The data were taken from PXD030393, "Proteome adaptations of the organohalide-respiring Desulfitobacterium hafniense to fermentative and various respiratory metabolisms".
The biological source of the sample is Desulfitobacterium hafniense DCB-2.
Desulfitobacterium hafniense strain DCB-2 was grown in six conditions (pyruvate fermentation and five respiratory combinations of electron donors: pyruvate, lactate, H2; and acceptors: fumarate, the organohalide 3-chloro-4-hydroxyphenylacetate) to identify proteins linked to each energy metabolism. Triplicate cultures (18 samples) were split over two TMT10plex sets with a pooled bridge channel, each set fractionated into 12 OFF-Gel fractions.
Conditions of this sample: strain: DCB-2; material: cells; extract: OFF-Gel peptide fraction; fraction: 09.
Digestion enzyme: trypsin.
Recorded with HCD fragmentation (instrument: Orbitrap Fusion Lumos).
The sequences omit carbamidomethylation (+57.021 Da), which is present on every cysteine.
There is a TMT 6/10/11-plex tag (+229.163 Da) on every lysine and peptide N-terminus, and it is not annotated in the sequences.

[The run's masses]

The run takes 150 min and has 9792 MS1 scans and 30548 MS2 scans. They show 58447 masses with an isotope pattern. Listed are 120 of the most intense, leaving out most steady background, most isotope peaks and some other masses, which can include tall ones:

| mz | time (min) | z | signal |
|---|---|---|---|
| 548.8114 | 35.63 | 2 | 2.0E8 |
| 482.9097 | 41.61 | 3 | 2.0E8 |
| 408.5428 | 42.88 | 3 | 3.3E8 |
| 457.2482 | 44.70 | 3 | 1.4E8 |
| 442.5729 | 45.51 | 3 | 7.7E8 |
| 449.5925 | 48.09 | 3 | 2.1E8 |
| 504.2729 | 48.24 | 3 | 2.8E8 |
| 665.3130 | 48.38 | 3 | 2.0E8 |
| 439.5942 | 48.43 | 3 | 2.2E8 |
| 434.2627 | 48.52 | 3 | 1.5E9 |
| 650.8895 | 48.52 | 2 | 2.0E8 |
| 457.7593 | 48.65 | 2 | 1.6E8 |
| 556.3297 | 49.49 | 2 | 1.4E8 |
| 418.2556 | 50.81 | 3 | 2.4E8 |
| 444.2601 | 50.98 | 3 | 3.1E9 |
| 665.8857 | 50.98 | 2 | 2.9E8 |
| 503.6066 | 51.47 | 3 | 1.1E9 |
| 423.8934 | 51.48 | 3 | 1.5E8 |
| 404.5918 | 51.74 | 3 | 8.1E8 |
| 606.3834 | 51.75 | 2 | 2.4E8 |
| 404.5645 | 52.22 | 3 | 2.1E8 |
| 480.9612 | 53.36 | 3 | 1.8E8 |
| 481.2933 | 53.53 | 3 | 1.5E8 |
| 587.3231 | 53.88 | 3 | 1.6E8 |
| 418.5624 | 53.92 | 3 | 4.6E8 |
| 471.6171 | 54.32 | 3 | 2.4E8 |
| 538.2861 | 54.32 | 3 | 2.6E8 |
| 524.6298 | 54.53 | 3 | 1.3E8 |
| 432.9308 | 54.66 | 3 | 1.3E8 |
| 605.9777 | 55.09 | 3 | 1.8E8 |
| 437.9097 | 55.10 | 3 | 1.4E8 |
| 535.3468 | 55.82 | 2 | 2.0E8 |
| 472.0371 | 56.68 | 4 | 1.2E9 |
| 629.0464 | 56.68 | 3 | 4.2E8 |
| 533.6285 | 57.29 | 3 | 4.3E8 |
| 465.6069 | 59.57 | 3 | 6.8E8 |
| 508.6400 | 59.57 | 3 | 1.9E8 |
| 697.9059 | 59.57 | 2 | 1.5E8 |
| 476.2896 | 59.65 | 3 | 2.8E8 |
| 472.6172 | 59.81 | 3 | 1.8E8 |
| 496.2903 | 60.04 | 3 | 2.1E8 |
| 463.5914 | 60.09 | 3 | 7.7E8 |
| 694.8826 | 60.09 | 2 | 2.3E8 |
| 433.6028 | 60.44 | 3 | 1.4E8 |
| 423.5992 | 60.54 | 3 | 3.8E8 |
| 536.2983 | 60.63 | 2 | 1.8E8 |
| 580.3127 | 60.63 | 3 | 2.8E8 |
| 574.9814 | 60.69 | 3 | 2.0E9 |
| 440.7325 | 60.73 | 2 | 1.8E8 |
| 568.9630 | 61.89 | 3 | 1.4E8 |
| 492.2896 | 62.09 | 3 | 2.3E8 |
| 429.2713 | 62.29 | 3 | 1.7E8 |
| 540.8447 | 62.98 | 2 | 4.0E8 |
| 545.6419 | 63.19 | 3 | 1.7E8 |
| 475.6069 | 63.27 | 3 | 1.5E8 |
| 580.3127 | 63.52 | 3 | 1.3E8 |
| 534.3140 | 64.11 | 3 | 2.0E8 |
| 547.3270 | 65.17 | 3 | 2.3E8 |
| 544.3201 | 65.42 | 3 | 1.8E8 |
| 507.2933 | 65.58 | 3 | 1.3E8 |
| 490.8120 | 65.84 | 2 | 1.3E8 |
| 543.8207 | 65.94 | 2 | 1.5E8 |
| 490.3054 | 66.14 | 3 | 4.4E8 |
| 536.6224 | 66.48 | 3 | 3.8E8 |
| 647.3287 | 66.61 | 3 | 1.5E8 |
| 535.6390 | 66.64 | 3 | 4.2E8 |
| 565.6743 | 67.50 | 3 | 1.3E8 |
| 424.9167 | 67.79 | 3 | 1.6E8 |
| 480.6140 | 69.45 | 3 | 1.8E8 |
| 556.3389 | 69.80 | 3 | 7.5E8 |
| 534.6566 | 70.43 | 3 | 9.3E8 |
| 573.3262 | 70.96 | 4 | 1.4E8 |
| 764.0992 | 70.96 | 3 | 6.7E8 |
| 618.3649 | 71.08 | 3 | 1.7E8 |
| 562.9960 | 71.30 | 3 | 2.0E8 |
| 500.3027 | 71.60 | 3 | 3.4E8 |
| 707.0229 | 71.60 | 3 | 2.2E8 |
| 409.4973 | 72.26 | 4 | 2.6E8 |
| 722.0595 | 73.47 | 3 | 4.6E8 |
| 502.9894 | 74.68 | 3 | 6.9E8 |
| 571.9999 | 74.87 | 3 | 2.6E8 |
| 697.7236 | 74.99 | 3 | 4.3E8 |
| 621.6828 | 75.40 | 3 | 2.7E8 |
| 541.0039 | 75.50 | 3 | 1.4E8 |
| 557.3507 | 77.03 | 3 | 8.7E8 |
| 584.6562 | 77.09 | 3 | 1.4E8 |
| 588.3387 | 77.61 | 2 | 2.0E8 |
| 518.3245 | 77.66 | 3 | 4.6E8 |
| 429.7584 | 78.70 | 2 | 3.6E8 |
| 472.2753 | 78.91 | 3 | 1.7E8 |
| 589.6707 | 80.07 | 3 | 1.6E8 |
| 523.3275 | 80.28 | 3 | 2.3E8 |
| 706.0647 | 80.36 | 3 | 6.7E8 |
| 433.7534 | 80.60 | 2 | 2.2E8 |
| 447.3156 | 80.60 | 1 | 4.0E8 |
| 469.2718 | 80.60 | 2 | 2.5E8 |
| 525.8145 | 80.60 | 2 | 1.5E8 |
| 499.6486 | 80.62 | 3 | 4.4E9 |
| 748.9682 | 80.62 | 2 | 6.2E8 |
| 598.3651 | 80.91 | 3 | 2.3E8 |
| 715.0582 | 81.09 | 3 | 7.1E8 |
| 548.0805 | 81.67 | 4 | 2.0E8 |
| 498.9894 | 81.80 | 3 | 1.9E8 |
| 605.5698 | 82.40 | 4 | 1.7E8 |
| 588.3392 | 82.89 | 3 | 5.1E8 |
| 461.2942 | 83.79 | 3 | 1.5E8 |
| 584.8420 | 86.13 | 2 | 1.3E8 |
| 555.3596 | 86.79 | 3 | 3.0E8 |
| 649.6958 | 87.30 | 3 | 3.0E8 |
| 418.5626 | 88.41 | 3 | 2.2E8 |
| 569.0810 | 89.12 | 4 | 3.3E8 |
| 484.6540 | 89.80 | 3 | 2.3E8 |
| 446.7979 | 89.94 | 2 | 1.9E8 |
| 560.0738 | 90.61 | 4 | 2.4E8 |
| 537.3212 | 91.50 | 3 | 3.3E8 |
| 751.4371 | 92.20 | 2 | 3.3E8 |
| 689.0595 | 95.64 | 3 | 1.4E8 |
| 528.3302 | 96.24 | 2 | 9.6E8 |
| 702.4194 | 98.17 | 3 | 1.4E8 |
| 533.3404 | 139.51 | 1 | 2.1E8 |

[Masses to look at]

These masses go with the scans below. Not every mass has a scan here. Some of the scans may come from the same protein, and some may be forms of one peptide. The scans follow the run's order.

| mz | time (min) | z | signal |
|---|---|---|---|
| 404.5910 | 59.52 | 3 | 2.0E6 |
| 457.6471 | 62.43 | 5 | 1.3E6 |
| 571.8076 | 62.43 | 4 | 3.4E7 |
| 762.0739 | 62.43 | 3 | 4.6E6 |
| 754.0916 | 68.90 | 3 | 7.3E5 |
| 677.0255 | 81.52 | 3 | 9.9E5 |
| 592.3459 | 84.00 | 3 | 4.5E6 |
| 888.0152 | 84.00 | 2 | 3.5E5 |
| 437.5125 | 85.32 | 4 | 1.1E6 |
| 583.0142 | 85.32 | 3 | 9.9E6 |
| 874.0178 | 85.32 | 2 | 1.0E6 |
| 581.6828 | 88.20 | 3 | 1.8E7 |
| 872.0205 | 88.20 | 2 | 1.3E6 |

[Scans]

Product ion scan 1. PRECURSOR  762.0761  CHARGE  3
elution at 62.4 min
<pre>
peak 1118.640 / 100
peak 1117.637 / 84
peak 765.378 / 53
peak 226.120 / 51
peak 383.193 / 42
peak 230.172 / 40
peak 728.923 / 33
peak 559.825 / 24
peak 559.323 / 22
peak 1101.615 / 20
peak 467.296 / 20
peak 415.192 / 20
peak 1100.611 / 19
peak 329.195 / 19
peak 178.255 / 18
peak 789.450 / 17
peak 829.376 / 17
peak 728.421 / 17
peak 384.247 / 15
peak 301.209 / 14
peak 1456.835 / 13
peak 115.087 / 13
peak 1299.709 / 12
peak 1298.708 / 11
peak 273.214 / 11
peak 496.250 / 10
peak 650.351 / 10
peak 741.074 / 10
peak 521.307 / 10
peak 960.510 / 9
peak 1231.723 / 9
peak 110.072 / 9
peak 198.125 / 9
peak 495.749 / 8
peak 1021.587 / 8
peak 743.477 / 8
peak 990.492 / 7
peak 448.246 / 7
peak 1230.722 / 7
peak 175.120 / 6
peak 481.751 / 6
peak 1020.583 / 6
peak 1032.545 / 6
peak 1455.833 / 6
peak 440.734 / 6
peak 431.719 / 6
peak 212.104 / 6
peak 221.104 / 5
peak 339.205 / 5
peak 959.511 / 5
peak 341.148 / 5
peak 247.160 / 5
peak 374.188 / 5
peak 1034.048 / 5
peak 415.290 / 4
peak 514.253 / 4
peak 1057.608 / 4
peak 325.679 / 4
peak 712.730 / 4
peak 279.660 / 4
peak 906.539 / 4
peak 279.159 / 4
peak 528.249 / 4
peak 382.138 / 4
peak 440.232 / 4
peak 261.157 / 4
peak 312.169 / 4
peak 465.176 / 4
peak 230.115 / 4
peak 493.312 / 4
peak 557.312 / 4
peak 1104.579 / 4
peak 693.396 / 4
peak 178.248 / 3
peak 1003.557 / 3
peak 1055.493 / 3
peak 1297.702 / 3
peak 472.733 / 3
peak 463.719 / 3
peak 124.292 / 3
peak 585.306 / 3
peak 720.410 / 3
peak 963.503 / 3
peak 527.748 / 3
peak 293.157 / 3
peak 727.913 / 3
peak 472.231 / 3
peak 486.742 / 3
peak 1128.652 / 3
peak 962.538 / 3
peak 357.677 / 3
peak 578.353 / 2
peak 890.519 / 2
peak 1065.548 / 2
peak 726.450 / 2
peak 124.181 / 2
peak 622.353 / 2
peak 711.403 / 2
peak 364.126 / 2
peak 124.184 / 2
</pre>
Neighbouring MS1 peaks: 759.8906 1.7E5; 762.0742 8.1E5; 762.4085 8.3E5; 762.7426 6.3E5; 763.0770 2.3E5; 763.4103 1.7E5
Ion assignments:
110.072: imm H
175.120: y1
230.172: cleaved tag
273.214: a1
293.157: b3^2
301.209: b1
312.169: y3-17
329.195: y3
339.205: int PQI
341.148: int DPQ
357.677: b4^2
364.126: int HED-18
382.138: int HED
384.247: b2-64
415.192: b5^2
448.246: b2
463.719: b6^2
521.307: b3-64
527.748: b7^2
557.312: a3
559.323: y8^2
559.825: y8^2+i
578.353: int YGK
585.306: b3
650.351: b4-64
726.450: y5-17
728.421: y11^2
743.477: y5
765.378: b5-64
789.450: int PNYGK
829.376: b5
906.539: y6
990.492: b7-64
1003.557: y7-17
1020.583: y7
1100.611: y8-17
1101.615: y8-17+i
1117.637: y8
1118.640: y8+i
1230.722: y9
1231.723: y9+i
1455.833: y11
Peptide candidates:
1. AM[+15.9949]HEDPQIPNYGKPGR [confident]

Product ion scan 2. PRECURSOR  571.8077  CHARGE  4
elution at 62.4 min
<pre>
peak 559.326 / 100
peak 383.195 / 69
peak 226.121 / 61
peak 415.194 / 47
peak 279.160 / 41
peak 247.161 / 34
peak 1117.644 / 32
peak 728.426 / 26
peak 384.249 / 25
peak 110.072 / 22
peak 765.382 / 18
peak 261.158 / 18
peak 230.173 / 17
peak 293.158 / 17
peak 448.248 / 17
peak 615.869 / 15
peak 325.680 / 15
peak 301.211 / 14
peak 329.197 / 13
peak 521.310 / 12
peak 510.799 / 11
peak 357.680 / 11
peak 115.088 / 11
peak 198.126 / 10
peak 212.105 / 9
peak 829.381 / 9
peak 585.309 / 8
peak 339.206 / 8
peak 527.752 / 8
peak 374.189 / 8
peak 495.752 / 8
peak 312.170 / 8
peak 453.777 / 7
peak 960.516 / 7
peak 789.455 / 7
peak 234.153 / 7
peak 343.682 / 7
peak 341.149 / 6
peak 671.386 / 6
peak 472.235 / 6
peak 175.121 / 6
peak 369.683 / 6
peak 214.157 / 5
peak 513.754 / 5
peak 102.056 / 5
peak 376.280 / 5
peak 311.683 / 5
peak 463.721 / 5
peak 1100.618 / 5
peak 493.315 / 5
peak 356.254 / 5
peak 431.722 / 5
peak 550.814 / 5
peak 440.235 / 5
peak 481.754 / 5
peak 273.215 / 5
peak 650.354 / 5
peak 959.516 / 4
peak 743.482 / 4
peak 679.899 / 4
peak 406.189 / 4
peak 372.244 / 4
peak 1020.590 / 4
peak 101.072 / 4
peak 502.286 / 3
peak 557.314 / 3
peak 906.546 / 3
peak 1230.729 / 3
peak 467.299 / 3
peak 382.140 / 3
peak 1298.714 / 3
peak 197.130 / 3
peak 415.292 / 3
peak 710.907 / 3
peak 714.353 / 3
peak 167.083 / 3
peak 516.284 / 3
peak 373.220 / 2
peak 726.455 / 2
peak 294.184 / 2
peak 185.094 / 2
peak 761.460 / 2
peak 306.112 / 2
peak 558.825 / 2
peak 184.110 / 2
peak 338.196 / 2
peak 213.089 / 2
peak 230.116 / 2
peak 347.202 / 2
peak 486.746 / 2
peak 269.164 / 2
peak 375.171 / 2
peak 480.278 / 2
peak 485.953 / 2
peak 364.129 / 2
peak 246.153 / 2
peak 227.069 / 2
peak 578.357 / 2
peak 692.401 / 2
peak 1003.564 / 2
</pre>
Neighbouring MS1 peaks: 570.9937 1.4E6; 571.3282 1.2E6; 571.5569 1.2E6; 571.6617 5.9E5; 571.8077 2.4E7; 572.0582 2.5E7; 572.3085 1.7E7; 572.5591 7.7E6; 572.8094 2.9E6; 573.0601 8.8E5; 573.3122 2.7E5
Same neutral mass as scan 1, at another charge and at about the same time. Shared peaks include scan 1's y3, y5, y6, y7, y8, y8^2, y9 and y11^2.
Ion assignments:
101.072: imm Q
102.056: imm E
110.072: imm H
175.121: y1
184.110: int PN-28
185.094: int DP-28
198.126: int PQ-28
212.105: int PN
213.089: int DP
226.121: int PQ
230.173: cleaved tag
273.215: a1
293.158: b3^2
301.211: b1
312.170: y3-17
329.197: y3
339.206: int PQI
341.149: int DPQ
357.680: b4^2
364.129: int HED-18
372.244: y5^2
373.220: y8^3
375.171: int PNY
382.140: int HED
384.249: b2-64
406.189: b5-18^2
415.194: b5^2
415.292: int GK
448.248: b2
453.777: y6^2
463.721: b6^2
485.953: y11^3
502.286: y7-17^2
510.799: y7^2
521.310: b3-64
527.752: b7^2
550.814: y8-17^2
557.314: a3
559.326: y8^2
578.357: int YGK
585.309: b3
615.869: y9^2
650.354: b4-64
671.386: y10-17^2
679.899: y10^2
692.401: int NYGK
714.353: b4
726.455: y5-17
728.426: y11^2
743.482: y5
765.382: b5-64
789.455: int PNYGK
829.381: b5
906.546: y6
1003.564: y7-17
1020.590: y7
1100.618: y8-17
1117.644: y8
1230.729: y9
Peptide candidates:
1. AM[+15.9949]HEDPQIPNYGKPGR [confident]

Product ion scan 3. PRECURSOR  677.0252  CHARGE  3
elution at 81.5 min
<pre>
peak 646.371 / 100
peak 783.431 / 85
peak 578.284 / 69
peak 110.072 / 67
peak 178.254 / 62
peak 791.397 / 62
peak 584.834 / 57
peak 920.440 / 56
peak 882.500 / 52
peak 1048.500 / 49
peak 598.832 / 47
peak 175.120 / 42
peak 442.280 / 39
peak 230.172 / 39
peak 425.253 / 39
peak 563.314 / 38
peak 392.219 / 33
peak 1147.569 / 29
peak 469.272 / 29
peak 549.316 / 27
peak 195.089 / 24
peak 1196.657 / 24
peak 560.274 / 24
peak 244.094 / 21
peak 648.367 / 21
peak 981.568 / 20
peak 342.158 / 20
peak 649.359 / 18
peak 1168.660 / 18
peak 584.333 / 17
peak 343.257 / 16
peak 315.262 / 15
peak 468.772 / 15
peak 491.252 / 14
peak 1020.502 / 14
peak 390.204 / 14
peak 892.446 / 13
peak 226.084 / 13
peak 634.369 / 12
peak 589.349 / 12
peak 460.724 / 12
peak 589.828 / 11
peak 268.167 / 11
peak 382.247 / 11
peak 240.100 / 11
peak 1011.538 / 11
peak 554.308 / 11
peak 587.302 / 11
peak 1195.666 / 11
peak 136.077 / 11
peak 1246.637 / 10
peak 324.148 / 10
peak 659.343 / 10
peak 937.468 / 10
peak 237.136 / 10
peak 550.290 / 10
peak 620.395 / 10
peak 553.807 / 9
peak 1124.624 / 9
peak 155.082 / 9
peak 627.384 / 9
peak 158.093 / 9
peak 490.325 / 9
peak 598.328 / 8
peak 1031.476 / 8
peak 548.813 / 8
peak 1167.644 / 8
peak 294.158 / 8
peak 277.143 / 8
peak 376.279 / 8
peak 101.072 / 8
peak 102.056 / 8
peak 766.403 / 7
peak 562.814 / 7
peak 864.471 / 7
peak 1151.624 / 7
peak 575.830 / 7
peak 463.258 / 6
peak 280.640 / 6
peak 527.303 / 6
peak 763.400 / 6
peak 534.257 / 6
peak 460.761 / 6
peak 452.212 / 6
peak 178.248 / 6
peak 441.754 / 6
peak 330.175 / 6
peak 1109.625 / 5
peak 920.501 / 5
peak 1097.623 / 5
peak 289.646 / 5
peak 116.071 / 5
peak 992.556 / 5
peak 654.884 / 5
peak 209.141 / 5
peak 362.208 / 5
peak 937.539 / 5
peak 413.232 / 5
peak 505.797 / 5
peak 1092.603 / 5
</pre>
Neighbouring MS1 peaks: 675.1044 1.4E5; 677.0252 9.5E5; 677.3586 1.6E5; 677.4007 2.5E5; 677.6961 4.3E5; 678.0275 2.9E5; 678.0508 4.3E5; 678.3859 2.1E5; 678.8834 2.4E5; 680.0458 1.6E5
Ion assignments:
101.072: imm Q
102.056: imm E
110.072: imm H
155.082: int PG
158.093: y1-17
175.120: y1
195.089: int HG
209.141: int VH-28
226.084: int NE-18
230.172: cleaved tag
237.136: int VH
244.094: int NE
268.167: int PGL
294.158: int VHG
342.158: int HGF
362.208: a1
390.204: b1
392.219: y7^2
425.253: y4-17
441.754: y8^2
442.280: y4
463.258: a2
491.252: b2
550.290: a3
560.274: b3-18
578.284: b3
589.349: y5
646.371: y6
659.343: b4-18
763.400: a5
766.403: y7-17
783.431: y7
791.397: b5
882.500: y8
892.446: a6
920.440: b6
981.568: y9
1020.502: a7
1031.476: b7-17
1048.500: b7
1092.603: y10-17
1109.625: y10
1147.569: b8
1246.637: b9
Peptide candidates:
1. CTSVNEQVVHGFPGLR [confident]

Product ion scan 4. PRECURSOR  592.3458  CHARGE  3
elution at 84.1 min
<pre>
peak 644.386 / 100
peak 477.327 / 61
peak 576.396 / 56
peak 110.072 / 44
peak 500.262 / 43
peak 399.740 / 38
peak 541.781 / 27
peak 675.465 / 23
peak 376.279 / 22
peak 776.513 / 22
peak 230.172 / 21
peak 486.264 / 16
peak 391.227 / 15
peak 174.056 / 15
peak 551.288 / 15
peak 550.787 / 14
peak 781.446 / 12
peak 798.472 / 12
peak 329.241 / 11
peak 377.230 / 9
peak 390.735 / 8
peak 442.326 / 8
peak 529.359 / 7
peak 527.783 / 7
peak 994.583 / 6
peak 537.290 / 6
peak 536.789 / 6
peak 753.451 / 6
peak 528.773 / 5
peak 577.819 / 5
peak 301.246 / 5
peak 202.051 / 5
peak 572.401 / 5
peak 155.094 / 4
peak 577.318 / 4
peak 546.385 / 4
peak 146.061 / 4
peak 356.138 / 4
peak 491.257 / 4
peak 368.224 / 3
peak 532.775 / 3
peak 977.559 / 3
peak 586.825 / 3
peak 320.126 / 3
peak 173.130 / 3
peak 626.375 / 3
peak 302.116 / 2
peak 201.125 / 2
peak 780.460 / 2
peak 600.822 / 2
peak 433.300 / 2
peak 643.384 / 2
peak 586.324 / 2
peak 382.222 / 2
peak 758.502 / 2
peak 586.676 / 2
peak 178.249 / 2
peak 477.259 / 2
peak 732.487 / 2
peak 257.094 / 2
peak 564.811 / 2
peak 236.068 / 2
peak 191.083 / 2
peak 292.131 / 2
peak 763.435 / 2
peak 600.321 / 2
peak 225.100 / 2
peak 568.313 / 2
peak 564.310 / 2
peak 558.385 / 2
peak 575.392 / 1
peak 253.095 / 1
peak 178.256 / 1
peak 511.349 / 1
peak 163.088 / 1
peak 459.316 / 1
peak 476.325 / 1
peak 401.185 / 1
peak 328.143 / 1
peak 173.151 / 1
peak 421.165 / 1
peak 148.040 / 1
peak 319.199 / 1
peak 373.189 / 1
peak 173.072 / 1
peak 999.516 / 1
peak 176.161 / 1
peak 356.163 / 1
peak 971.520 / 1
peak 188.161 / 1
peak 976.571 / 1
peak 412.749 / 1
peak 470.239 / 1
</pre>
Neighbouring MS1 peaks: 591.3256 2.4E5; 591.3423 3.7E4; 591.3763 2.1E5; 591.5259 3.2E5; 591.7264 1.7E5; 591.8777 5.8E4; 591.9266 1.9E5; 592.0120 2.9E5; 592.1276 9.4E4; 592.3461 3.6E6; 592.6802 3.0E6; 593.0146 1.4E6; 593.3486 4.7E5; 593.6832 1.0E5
Ion assignments:
110.072: imm H
173.130: int LS-28
201.125: int LS
225.100: int DH-28
230.172: cleaved tag
253.095: int DH
292.131: int W[+31.9898]T-28
301.246: a1
302.116: int W[+31.9898]T-18
320.126: int W[+31.9898]T
328.143: int HW[+31.9898]-28
329.241: b1
356.138: int HW[+31.9898]
376.279: y1
382.222: b5-18^2
391.227: b5^2
442.326: b2
459.316: y2-18
477.327: y2
491.257: b6-18^2
500.262: b6^2
511.349: b3-18
529.359: b3
541.781: b7-18^2
550.787: b7^2
551.288: b7^2+i
558.385: y3-18
576.396: y3
586.676: precursor-17^3
600.321: b8^2
600.822: b8^2+i
626.375: b4-18
644.386: b4
675.465: y4
753.451: a5
758.502: y5-18
763.435: b5-18
776.513: y5
781.446: b5
971.520: a6
976.571: y6-18
977.559: y6-17
994.583: y6
999.516: b6
Peptide candidates:
1. VLSDHW[+31.9898]TVVTK [fairly confident]

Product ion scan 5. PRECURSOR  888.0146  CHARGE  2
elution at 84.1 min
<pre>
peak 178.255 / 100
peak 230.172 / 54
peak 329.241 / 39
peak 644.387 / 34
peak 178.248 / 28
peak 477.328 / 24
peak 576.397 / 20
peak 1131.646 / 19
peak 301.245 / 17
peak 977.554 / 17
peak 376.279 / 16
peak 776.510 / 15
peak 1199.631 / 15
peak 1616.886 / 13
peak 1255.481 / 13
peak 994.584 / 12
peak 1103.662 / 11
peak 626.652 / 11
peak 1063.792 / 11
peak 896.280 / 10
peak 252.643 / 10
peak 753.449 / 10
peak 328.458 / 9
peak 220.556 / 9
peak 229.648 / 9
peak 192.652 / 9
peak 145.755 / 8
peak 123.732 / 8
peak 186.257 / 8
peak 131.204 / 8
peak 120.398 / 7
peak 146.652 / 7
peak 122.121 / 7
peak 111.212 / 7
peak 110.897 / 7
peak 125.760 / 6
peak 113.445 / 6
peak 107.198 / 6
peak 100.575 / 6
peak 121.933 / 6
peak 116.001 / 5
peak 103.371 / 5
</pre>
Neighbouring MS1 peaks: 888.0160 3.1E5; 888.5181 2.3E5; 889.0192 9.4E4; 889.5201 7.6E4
The same neutral mass as scan 4, in a different charge state and at about the same time. Recurring here: that scan's b1, b4, y1, y2, y3, y5 and y6.
Ion assignments:
230.172: cleaved tag
301.245: a1
329.241: b1
376.279: y1
477.328: y2
576.397: y3
644.387: b4
776.510: y5
977.554: y6-17
994.584: y6
1131.646: y7
1199.631: b8
Peptide candidates:
1. VLSDHW[+31.9898]TVVTK [fairly confident]

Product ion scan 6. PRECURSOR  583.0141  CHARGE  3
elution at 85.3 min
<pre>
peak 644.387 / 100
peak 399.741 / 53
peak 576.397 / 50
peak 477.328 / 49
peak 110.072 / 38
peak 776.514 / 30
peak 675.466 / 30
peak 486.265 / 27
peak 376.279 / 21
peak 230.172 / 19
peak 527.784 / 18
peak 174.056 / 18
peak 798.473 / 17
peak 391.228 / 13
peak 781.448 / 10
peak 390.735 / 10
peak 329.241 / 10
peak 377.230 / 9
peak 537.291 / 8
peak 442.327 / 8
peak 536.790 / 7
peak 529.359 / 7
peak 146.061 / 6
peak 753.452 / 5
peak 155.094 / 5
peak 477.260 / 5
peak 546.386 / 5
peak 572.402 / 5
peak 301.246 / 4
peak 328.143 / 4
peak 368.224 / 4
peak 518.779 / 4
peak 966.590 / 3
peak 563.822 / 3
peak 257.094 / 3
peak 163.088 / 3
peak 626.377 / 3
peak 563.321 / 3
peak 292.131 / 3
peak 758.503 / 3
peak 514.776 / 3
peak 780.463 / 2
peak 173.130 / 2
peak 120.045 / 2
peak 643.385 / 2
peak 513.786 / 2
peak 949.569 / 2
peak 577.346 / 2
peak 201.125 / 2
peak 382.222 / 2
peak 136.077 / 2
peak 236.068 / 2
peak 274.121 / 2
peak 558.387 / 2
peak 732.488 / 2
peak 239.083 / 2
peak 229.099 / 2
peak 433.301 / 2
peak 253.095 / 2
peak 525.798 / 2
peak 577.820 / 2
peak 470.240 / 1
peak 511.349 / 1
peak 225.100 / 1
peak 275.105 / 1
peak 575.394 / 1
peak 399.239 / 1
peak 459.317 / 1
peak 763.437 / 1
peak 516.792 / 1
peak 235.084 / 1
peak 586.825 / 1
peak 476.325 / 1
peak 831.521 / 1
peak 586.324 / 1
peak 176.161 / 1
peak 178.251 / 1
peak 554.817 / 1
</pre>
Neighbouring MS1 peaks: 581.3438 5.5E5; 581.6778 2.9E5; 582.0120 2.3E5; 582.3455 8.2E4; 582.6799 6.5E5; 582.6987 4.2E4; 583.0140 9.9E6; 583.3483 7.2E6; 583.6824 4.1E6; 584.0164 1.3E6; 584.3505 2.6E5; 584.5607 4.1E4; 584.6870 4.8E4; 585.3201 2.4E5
Compared with scan 5, this peptide measures about 27.99 Da lighter. Recurring here: scan 5's b1, b4, y1, y2, y3 and y5. Moved by the same mass: scan 5's y6 to 966.590.
Ion assignments:
110.072: imm H
173.130: int LS-28
201.125: int LS
225.100: int DH-28
230.172: cleaved tag
253.095: int DH
274.121: int W[+3.9949]T-18
292.131: int W[+3.9949]T
301.246: a1
328.143: int HW[+3.9949]
329.241: b1
376.279: y1
382.222: b5-18^2
391.228: b5^2
442.327: b2
459.317: y2-18
477.260: b6-18^2
477.328: y2
486.265: b6^2
511.349: b3-18
527.784: b7-18^2
529.359: b3
536.790: b7^2
537.291: b7^2+i
558.387: y3-18
576.397: y3
586.324: b8^2
586.825: b8^2+i
626.377: b4-18
644.387: b4
675.466: y4
753.452: a5
758.503: y5-18
763.437: b5-18
776.514: y5
781.448: b5
949.569: y6-17
966.590: y6
Peptide candidates:
1. VLSDHW[+3.9949]TVVTK [fairly confident]

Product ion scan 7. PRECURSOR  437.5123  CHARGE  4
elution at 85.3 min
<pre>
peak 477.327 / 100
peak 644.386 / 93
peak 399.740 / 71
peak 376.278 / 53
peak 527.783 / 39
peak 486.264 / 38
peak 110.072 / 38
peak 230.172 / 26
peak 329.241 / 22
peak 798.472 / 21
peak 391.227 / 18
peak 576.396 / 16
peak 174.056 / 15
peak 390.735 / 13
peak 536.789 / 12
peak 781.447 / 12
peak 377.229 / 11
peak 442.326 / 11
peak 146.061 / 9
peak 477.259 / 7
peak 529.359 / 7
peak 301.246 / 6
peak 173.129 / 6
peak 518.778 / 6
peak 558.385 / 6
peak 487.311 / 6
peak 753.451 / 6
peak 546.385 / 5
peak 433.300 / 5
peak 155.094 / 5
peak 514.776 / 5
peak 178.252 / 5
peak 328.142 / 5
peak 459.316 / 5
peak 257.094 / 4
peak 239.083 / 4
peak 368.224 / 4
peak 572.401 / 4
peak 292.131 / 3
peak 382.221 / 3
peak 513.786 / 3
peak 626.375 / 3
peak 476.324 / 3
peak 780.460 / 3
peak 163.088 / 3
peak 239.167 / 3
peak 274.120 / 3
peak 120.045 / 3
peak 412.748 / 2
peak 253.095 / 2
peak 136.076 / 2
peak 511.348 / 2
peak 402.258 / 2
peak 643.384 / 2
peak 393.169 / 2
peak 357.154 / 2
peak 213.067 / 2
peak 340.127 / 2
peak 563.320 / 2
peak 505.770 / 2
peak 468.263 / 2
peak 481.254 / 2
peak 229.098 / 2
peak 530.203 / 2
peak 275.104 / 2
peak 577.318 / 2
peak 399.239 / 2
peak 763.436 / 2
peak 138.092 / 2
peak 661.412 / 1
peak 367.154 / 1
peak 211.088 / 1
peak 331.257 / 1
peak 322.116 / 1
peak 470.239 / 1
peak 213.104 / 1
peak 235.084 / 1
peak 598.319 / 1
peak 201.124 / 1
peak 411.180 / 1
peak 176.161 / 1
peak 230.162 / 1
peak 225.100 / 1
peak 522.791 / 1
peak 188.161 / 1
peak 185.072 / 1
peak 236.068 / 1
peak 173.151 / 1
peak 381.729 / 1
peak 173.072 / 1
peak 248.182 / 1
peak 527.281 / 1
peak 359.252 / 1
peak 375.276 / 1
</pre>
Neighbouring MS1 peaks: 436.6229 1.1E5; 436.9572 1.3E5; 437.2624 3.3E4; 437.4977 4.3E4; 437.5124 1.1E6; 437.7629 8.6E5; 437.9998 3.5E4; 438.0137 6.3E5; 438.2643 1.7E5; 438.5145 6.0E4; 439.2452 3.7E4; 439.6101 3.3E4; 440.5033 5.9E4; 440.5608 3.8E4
The same neutral mass as scan 6, in a different charge state and at about the same time. Recurring here: scan 6's b4, b5, b5^2, b6^2, b7^2, y1, y2 and y3.
Ion assignments:
110.072: imm H
173.129: int LS-28
201.124: int LS
225.100: int DH-28
230.162: y2-18^2
230.172: cleaved tag
239.167: y2^2
253.095: int DH
274.120: int W[+3.9949]T-18
292.131: int W[+3.9949]T
301.246: a1
322.116: int SDH-18
328.142: int HW[+3.9949]
329.241: b1
340.127: int SDH
359.252: y1-17
376.278: y1
382.221: b5-18^2
391.227: b5^2
442.326: b2
459.316: y2-18
477.259: b6-18^2
477.327: y2
486.264: b6^2
511.348: b3-18
527.783: b7-18^2
529.359: b3
530.203: int SDHW[+3.9949]
536.789: b7^2
558.385: y3-18
576.396: y3
577.318: b8-18^2
626.375: b4-18
644.386: b4
753.451: a5
763.436: b5-18
781.447: b5
Peptide candidates:
1. VLSDHW[+3.9949]TVVTK [fairly confident]

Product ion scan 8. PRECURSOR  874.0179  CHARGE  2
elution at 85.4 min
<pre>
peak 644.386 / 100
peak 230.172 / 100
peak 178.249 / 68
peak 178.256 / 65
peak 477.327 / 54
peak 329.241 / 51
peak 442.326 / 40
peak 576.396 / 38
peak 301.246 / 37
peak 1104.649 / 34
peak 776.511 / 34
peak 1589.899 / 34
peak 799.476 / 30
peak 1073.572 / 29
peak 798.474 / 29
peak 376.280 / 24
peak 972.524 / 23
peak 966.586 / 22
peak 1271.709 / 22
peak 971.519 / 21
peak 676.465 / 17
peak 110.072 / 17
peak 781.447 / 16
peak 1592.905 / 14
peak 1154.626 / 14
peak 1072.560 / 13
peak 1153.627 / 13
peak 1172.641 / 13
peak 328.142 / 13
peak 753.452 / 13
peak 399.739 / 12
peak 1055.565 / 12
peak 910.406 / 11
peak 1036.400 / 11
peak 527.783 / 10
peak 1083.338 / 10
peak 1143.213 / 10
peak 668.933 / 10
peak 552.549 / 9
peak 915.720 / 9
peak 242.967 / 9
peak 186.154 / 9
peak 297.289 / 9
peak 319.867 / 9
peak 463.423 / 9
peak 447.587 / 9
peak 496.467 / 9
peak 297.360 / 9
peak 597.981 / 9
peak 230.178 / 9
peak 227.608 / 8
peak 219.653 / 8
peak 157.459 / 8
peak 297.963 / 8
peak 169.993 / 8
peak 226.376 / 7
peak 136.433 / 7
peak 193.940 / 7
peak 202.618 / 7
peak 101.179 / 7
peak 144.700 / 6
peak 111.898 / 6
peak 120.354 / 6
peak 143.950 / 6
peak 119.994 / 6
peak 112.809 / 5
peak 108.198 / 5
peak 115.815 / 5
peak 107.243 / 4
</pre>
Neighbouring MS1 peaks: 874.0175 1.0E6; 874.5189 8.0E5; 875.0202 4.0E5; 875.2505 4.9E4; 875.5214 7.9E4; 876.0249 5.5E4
Same neutral mass as scan 6, at another charge and at about the same time. The peaks in common include that scan's b2, b4, b5, y1, y2, y3, y5 and y6.
Ion assignments:
110.072: imm H
230.172: cleaved tag
301.246: a1
329.241: b1
376.280: y1
442.326: b2
477.327: y2
527.783: b7-18^2
576.396: y3
644.386: b4
753.452: a5
776.511: y5
781.447: b5
966.586: y6
971.519: b6
972.524: b6+i
1072.560: b7
1153.627: b8-18
1154.626: b8-18+i
Peptide candidates:
1. VLSDHW[+3.9949]TVVTK [fairly confident]

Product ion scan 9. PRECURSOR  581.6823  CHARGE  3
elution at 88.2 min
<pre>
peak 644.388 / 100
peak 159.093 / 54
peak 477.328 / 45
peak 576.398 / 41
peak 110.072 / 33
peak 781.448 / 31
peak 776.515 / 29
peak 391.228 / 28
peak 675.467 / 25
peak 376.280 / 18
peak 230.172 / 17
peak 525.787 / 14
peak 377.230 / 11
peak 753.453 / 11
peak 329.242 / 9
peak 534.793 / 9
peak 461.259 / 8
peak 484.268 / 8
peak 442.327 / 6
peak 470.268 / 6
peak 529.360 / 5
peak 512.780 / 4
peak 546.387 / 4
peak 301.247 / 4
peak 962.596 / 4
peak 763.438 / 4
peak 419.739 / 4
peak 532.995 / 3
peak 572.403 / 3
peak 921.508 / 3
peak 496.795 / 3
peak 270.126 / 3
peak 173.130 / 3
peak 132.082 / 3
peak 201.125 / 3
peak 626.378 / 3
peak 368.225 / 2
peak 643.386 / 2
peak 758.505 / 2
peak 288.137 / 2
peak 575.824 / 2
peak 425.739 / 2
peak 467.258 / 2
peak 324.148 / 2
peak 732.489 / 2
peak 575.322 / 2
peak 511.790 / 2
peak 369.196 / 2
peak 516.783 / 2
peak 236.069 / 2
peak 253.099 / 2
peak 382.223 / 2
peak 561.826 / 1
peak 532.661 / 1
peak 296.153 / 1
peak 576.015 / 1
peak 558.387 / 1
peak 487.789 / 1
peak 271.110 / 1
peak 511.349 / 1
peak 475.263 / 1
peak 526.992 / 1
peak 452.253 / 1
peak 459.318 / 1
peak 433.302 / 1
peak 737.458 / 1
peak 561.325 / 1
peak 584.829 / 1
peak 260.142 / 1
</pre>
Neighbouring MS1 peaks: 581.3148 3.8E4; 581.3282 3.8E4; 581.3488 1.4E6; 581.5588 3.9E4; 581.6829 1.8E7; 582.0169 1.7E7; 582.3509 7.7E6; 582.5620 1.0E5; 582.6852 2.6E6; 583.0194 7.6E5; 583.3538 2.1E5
Against scan 7, this peptide measures about 4.00 Da lighter. The peaks in common include scan 7's b2, b3, b4, b5, b5^2, y1, y2 and y3. Shifted by that mass, divided by the ion's charge: scan 7's b6^2 to 484.268, b7^2 to 534.793.
Ion assignments:
110.072: imm H
159.093: imm W
173.130: int LS-28
201.125: int LS
230.172: cleaved tag
260.142: int WT-28
270.126: int WT-18
288.137: int WT
296.153: int HW-28
301.247: a1
324.148: int HW
329.242: b1
376.280: y1
382.223: b5-18^2
391.228: b5^2
442.327: b2
459.318: y2-18
475.263: b6-18^2
477.328: y2
484.268: b6^2
511.349: b3-18
525.787: b7-18^2
529.360: b3
534.793: b7^2
558.387: y3-18
575.322: b8-18^2
575.824: b8-18^2+i
576.398: y3
626.378: b4-18
644.388: b4
675.467: y4
753.453: a5
758.505: y5-18
763.438: b5-18
776.515: y5
781.448: b5
962.596: y6
Peptide candidates:
1. VLSDHWTVVTK [confident]

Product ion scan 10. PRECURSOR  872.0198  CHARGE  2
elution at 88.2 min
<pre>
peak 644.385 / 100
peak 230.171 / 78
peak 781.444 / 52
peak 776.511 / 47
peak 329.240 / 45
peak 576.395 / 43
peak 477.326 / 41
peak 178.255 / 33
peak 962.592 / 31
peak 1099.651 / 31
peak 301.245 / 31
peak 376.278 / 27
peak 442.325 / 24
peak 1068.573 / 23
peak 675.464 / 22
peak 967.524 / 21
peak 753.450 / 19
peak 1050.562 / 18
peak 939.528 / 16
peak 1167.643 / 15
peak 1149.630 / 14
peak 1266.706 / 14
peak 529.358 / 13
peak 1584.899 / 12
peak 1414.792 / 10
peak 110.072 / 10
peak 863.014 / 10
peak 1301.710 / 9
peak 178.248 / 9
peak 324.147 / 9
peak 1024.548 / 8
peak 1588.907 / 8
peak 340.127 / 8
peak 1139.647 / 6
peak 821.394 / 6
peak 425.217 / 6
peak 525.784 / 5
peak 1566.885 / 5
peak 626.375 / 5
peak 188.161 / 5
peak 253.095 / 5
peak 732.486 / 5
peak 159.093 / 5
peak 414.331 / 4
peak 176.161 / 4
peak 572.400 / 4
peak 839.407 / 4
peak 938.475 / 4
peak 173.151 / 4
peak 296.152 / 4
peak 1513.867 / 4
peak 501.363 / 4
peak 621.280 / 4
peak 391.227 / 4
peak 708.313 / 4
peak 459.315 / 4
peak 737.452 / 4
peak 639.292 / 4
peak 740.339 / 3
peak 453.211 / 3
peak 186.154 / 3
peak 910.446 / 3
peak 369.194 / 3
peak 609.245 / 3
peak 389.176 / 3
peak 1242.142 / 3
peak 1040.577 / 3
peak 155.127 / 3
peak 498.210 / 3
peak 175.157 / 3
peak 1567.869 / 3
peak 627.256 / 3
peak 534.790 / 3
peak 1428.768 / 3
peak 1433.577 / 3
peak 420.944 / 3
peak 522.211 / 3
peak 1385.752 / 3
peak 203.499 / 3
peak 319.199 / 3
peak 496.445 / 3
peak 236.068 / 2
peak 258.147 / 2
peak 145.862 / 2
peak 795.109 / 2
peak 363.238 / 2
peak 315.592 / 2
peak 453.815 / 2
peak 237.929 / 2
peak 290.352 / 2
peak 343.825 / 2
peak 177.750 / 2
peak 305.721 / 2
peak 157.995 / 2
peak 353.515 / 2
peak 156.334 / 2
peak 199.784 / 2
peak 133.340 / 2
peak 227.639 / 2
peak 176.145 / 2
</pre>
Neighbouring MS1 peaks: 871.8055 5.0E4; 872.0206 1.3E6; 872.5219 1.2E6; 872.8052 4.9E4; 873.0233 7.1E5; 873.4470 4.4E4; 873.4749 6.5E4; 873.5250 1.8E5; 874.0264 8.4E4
Same neutral mass as scan 9, at another charge and at about the same time. Recurring here: scan 9's b5^2, b7^2, y1, y2, y3, y4, y5 and y6.
Ion assignments:
110.072: imm H
159.093: imm W
230.171: cleaved tag
253.095: int DH
296.152: int HW-28
301.245: a1
324.147: int HW
329.240: b1
340.127: int SDH
376.278: y1
391.227: b5^2
414.331: a2
442.325: b2
453.211: int LSDH
459.315: y2-18
477.326: y2
501.363: a3
525.784: b7-18^2
529.358: b3
534.790: b7^2
576.395: y3
626.375: b4-18
644.385: b4
675.464: y4
753.450: a5
776.511: y5
781.444: b5
863.014: precursor-18^2
939.528: a6
962.592: y6
967.524: b6
1040.577: a7
1050.562: b7-18
1068.573: b7
1099.651: y7
1139.647: a8
1149.630: b8-18
1167.643: b8
1266.706: b9
1301.710: y9
1414.792: y10
Peptide candidates:
1. VLSDHWTVVTK [confident]

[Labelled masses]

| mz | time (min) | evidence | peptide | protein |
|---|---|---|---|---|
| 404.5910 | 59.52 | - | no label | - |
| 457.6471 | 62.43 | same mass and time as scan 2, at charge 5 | AM[+15.9949]HEDPQIPNYGKPGR | map |
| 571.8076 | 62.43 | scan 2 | AM[+15.9949]HEDPQIPNYGKPGR | map |
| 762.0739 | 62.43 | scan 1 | AM[+15.9949]HEDPQIPNYGKPGR | map |
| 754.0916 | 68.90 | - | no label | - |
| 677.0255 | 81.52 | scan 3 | CTSVNEQVVHGFPGLR | map |
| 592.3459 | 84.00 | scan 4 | VLSDHW[+31.9898]TVVTK | map |
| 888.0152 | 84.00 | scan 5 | VLSDHW[+31.9898]TVVTK | map |
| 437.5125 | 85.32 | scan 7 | VLSDHW[+3.9949]TVVTK | map |
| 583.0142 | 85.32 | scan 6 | VLSDHW[+3.9949]TVVTK | map |
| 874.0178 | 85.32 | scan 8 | VLSDHW[+3.9949]TVVTK | map |
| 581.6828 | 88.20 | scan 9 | VLSDHWTVVTK | map |
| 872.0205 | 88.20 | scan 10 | VLSDHWTVVTK | map |

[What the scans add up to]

- Scans 1, 2, 3, 4, 5, 6, 7, 8, 9 and 10: 3 peptides of Methionine aminopeptidase (map, B8G1Y8). These scans cover residues 68-83, 173-188 and 213-223 of its 248 residues.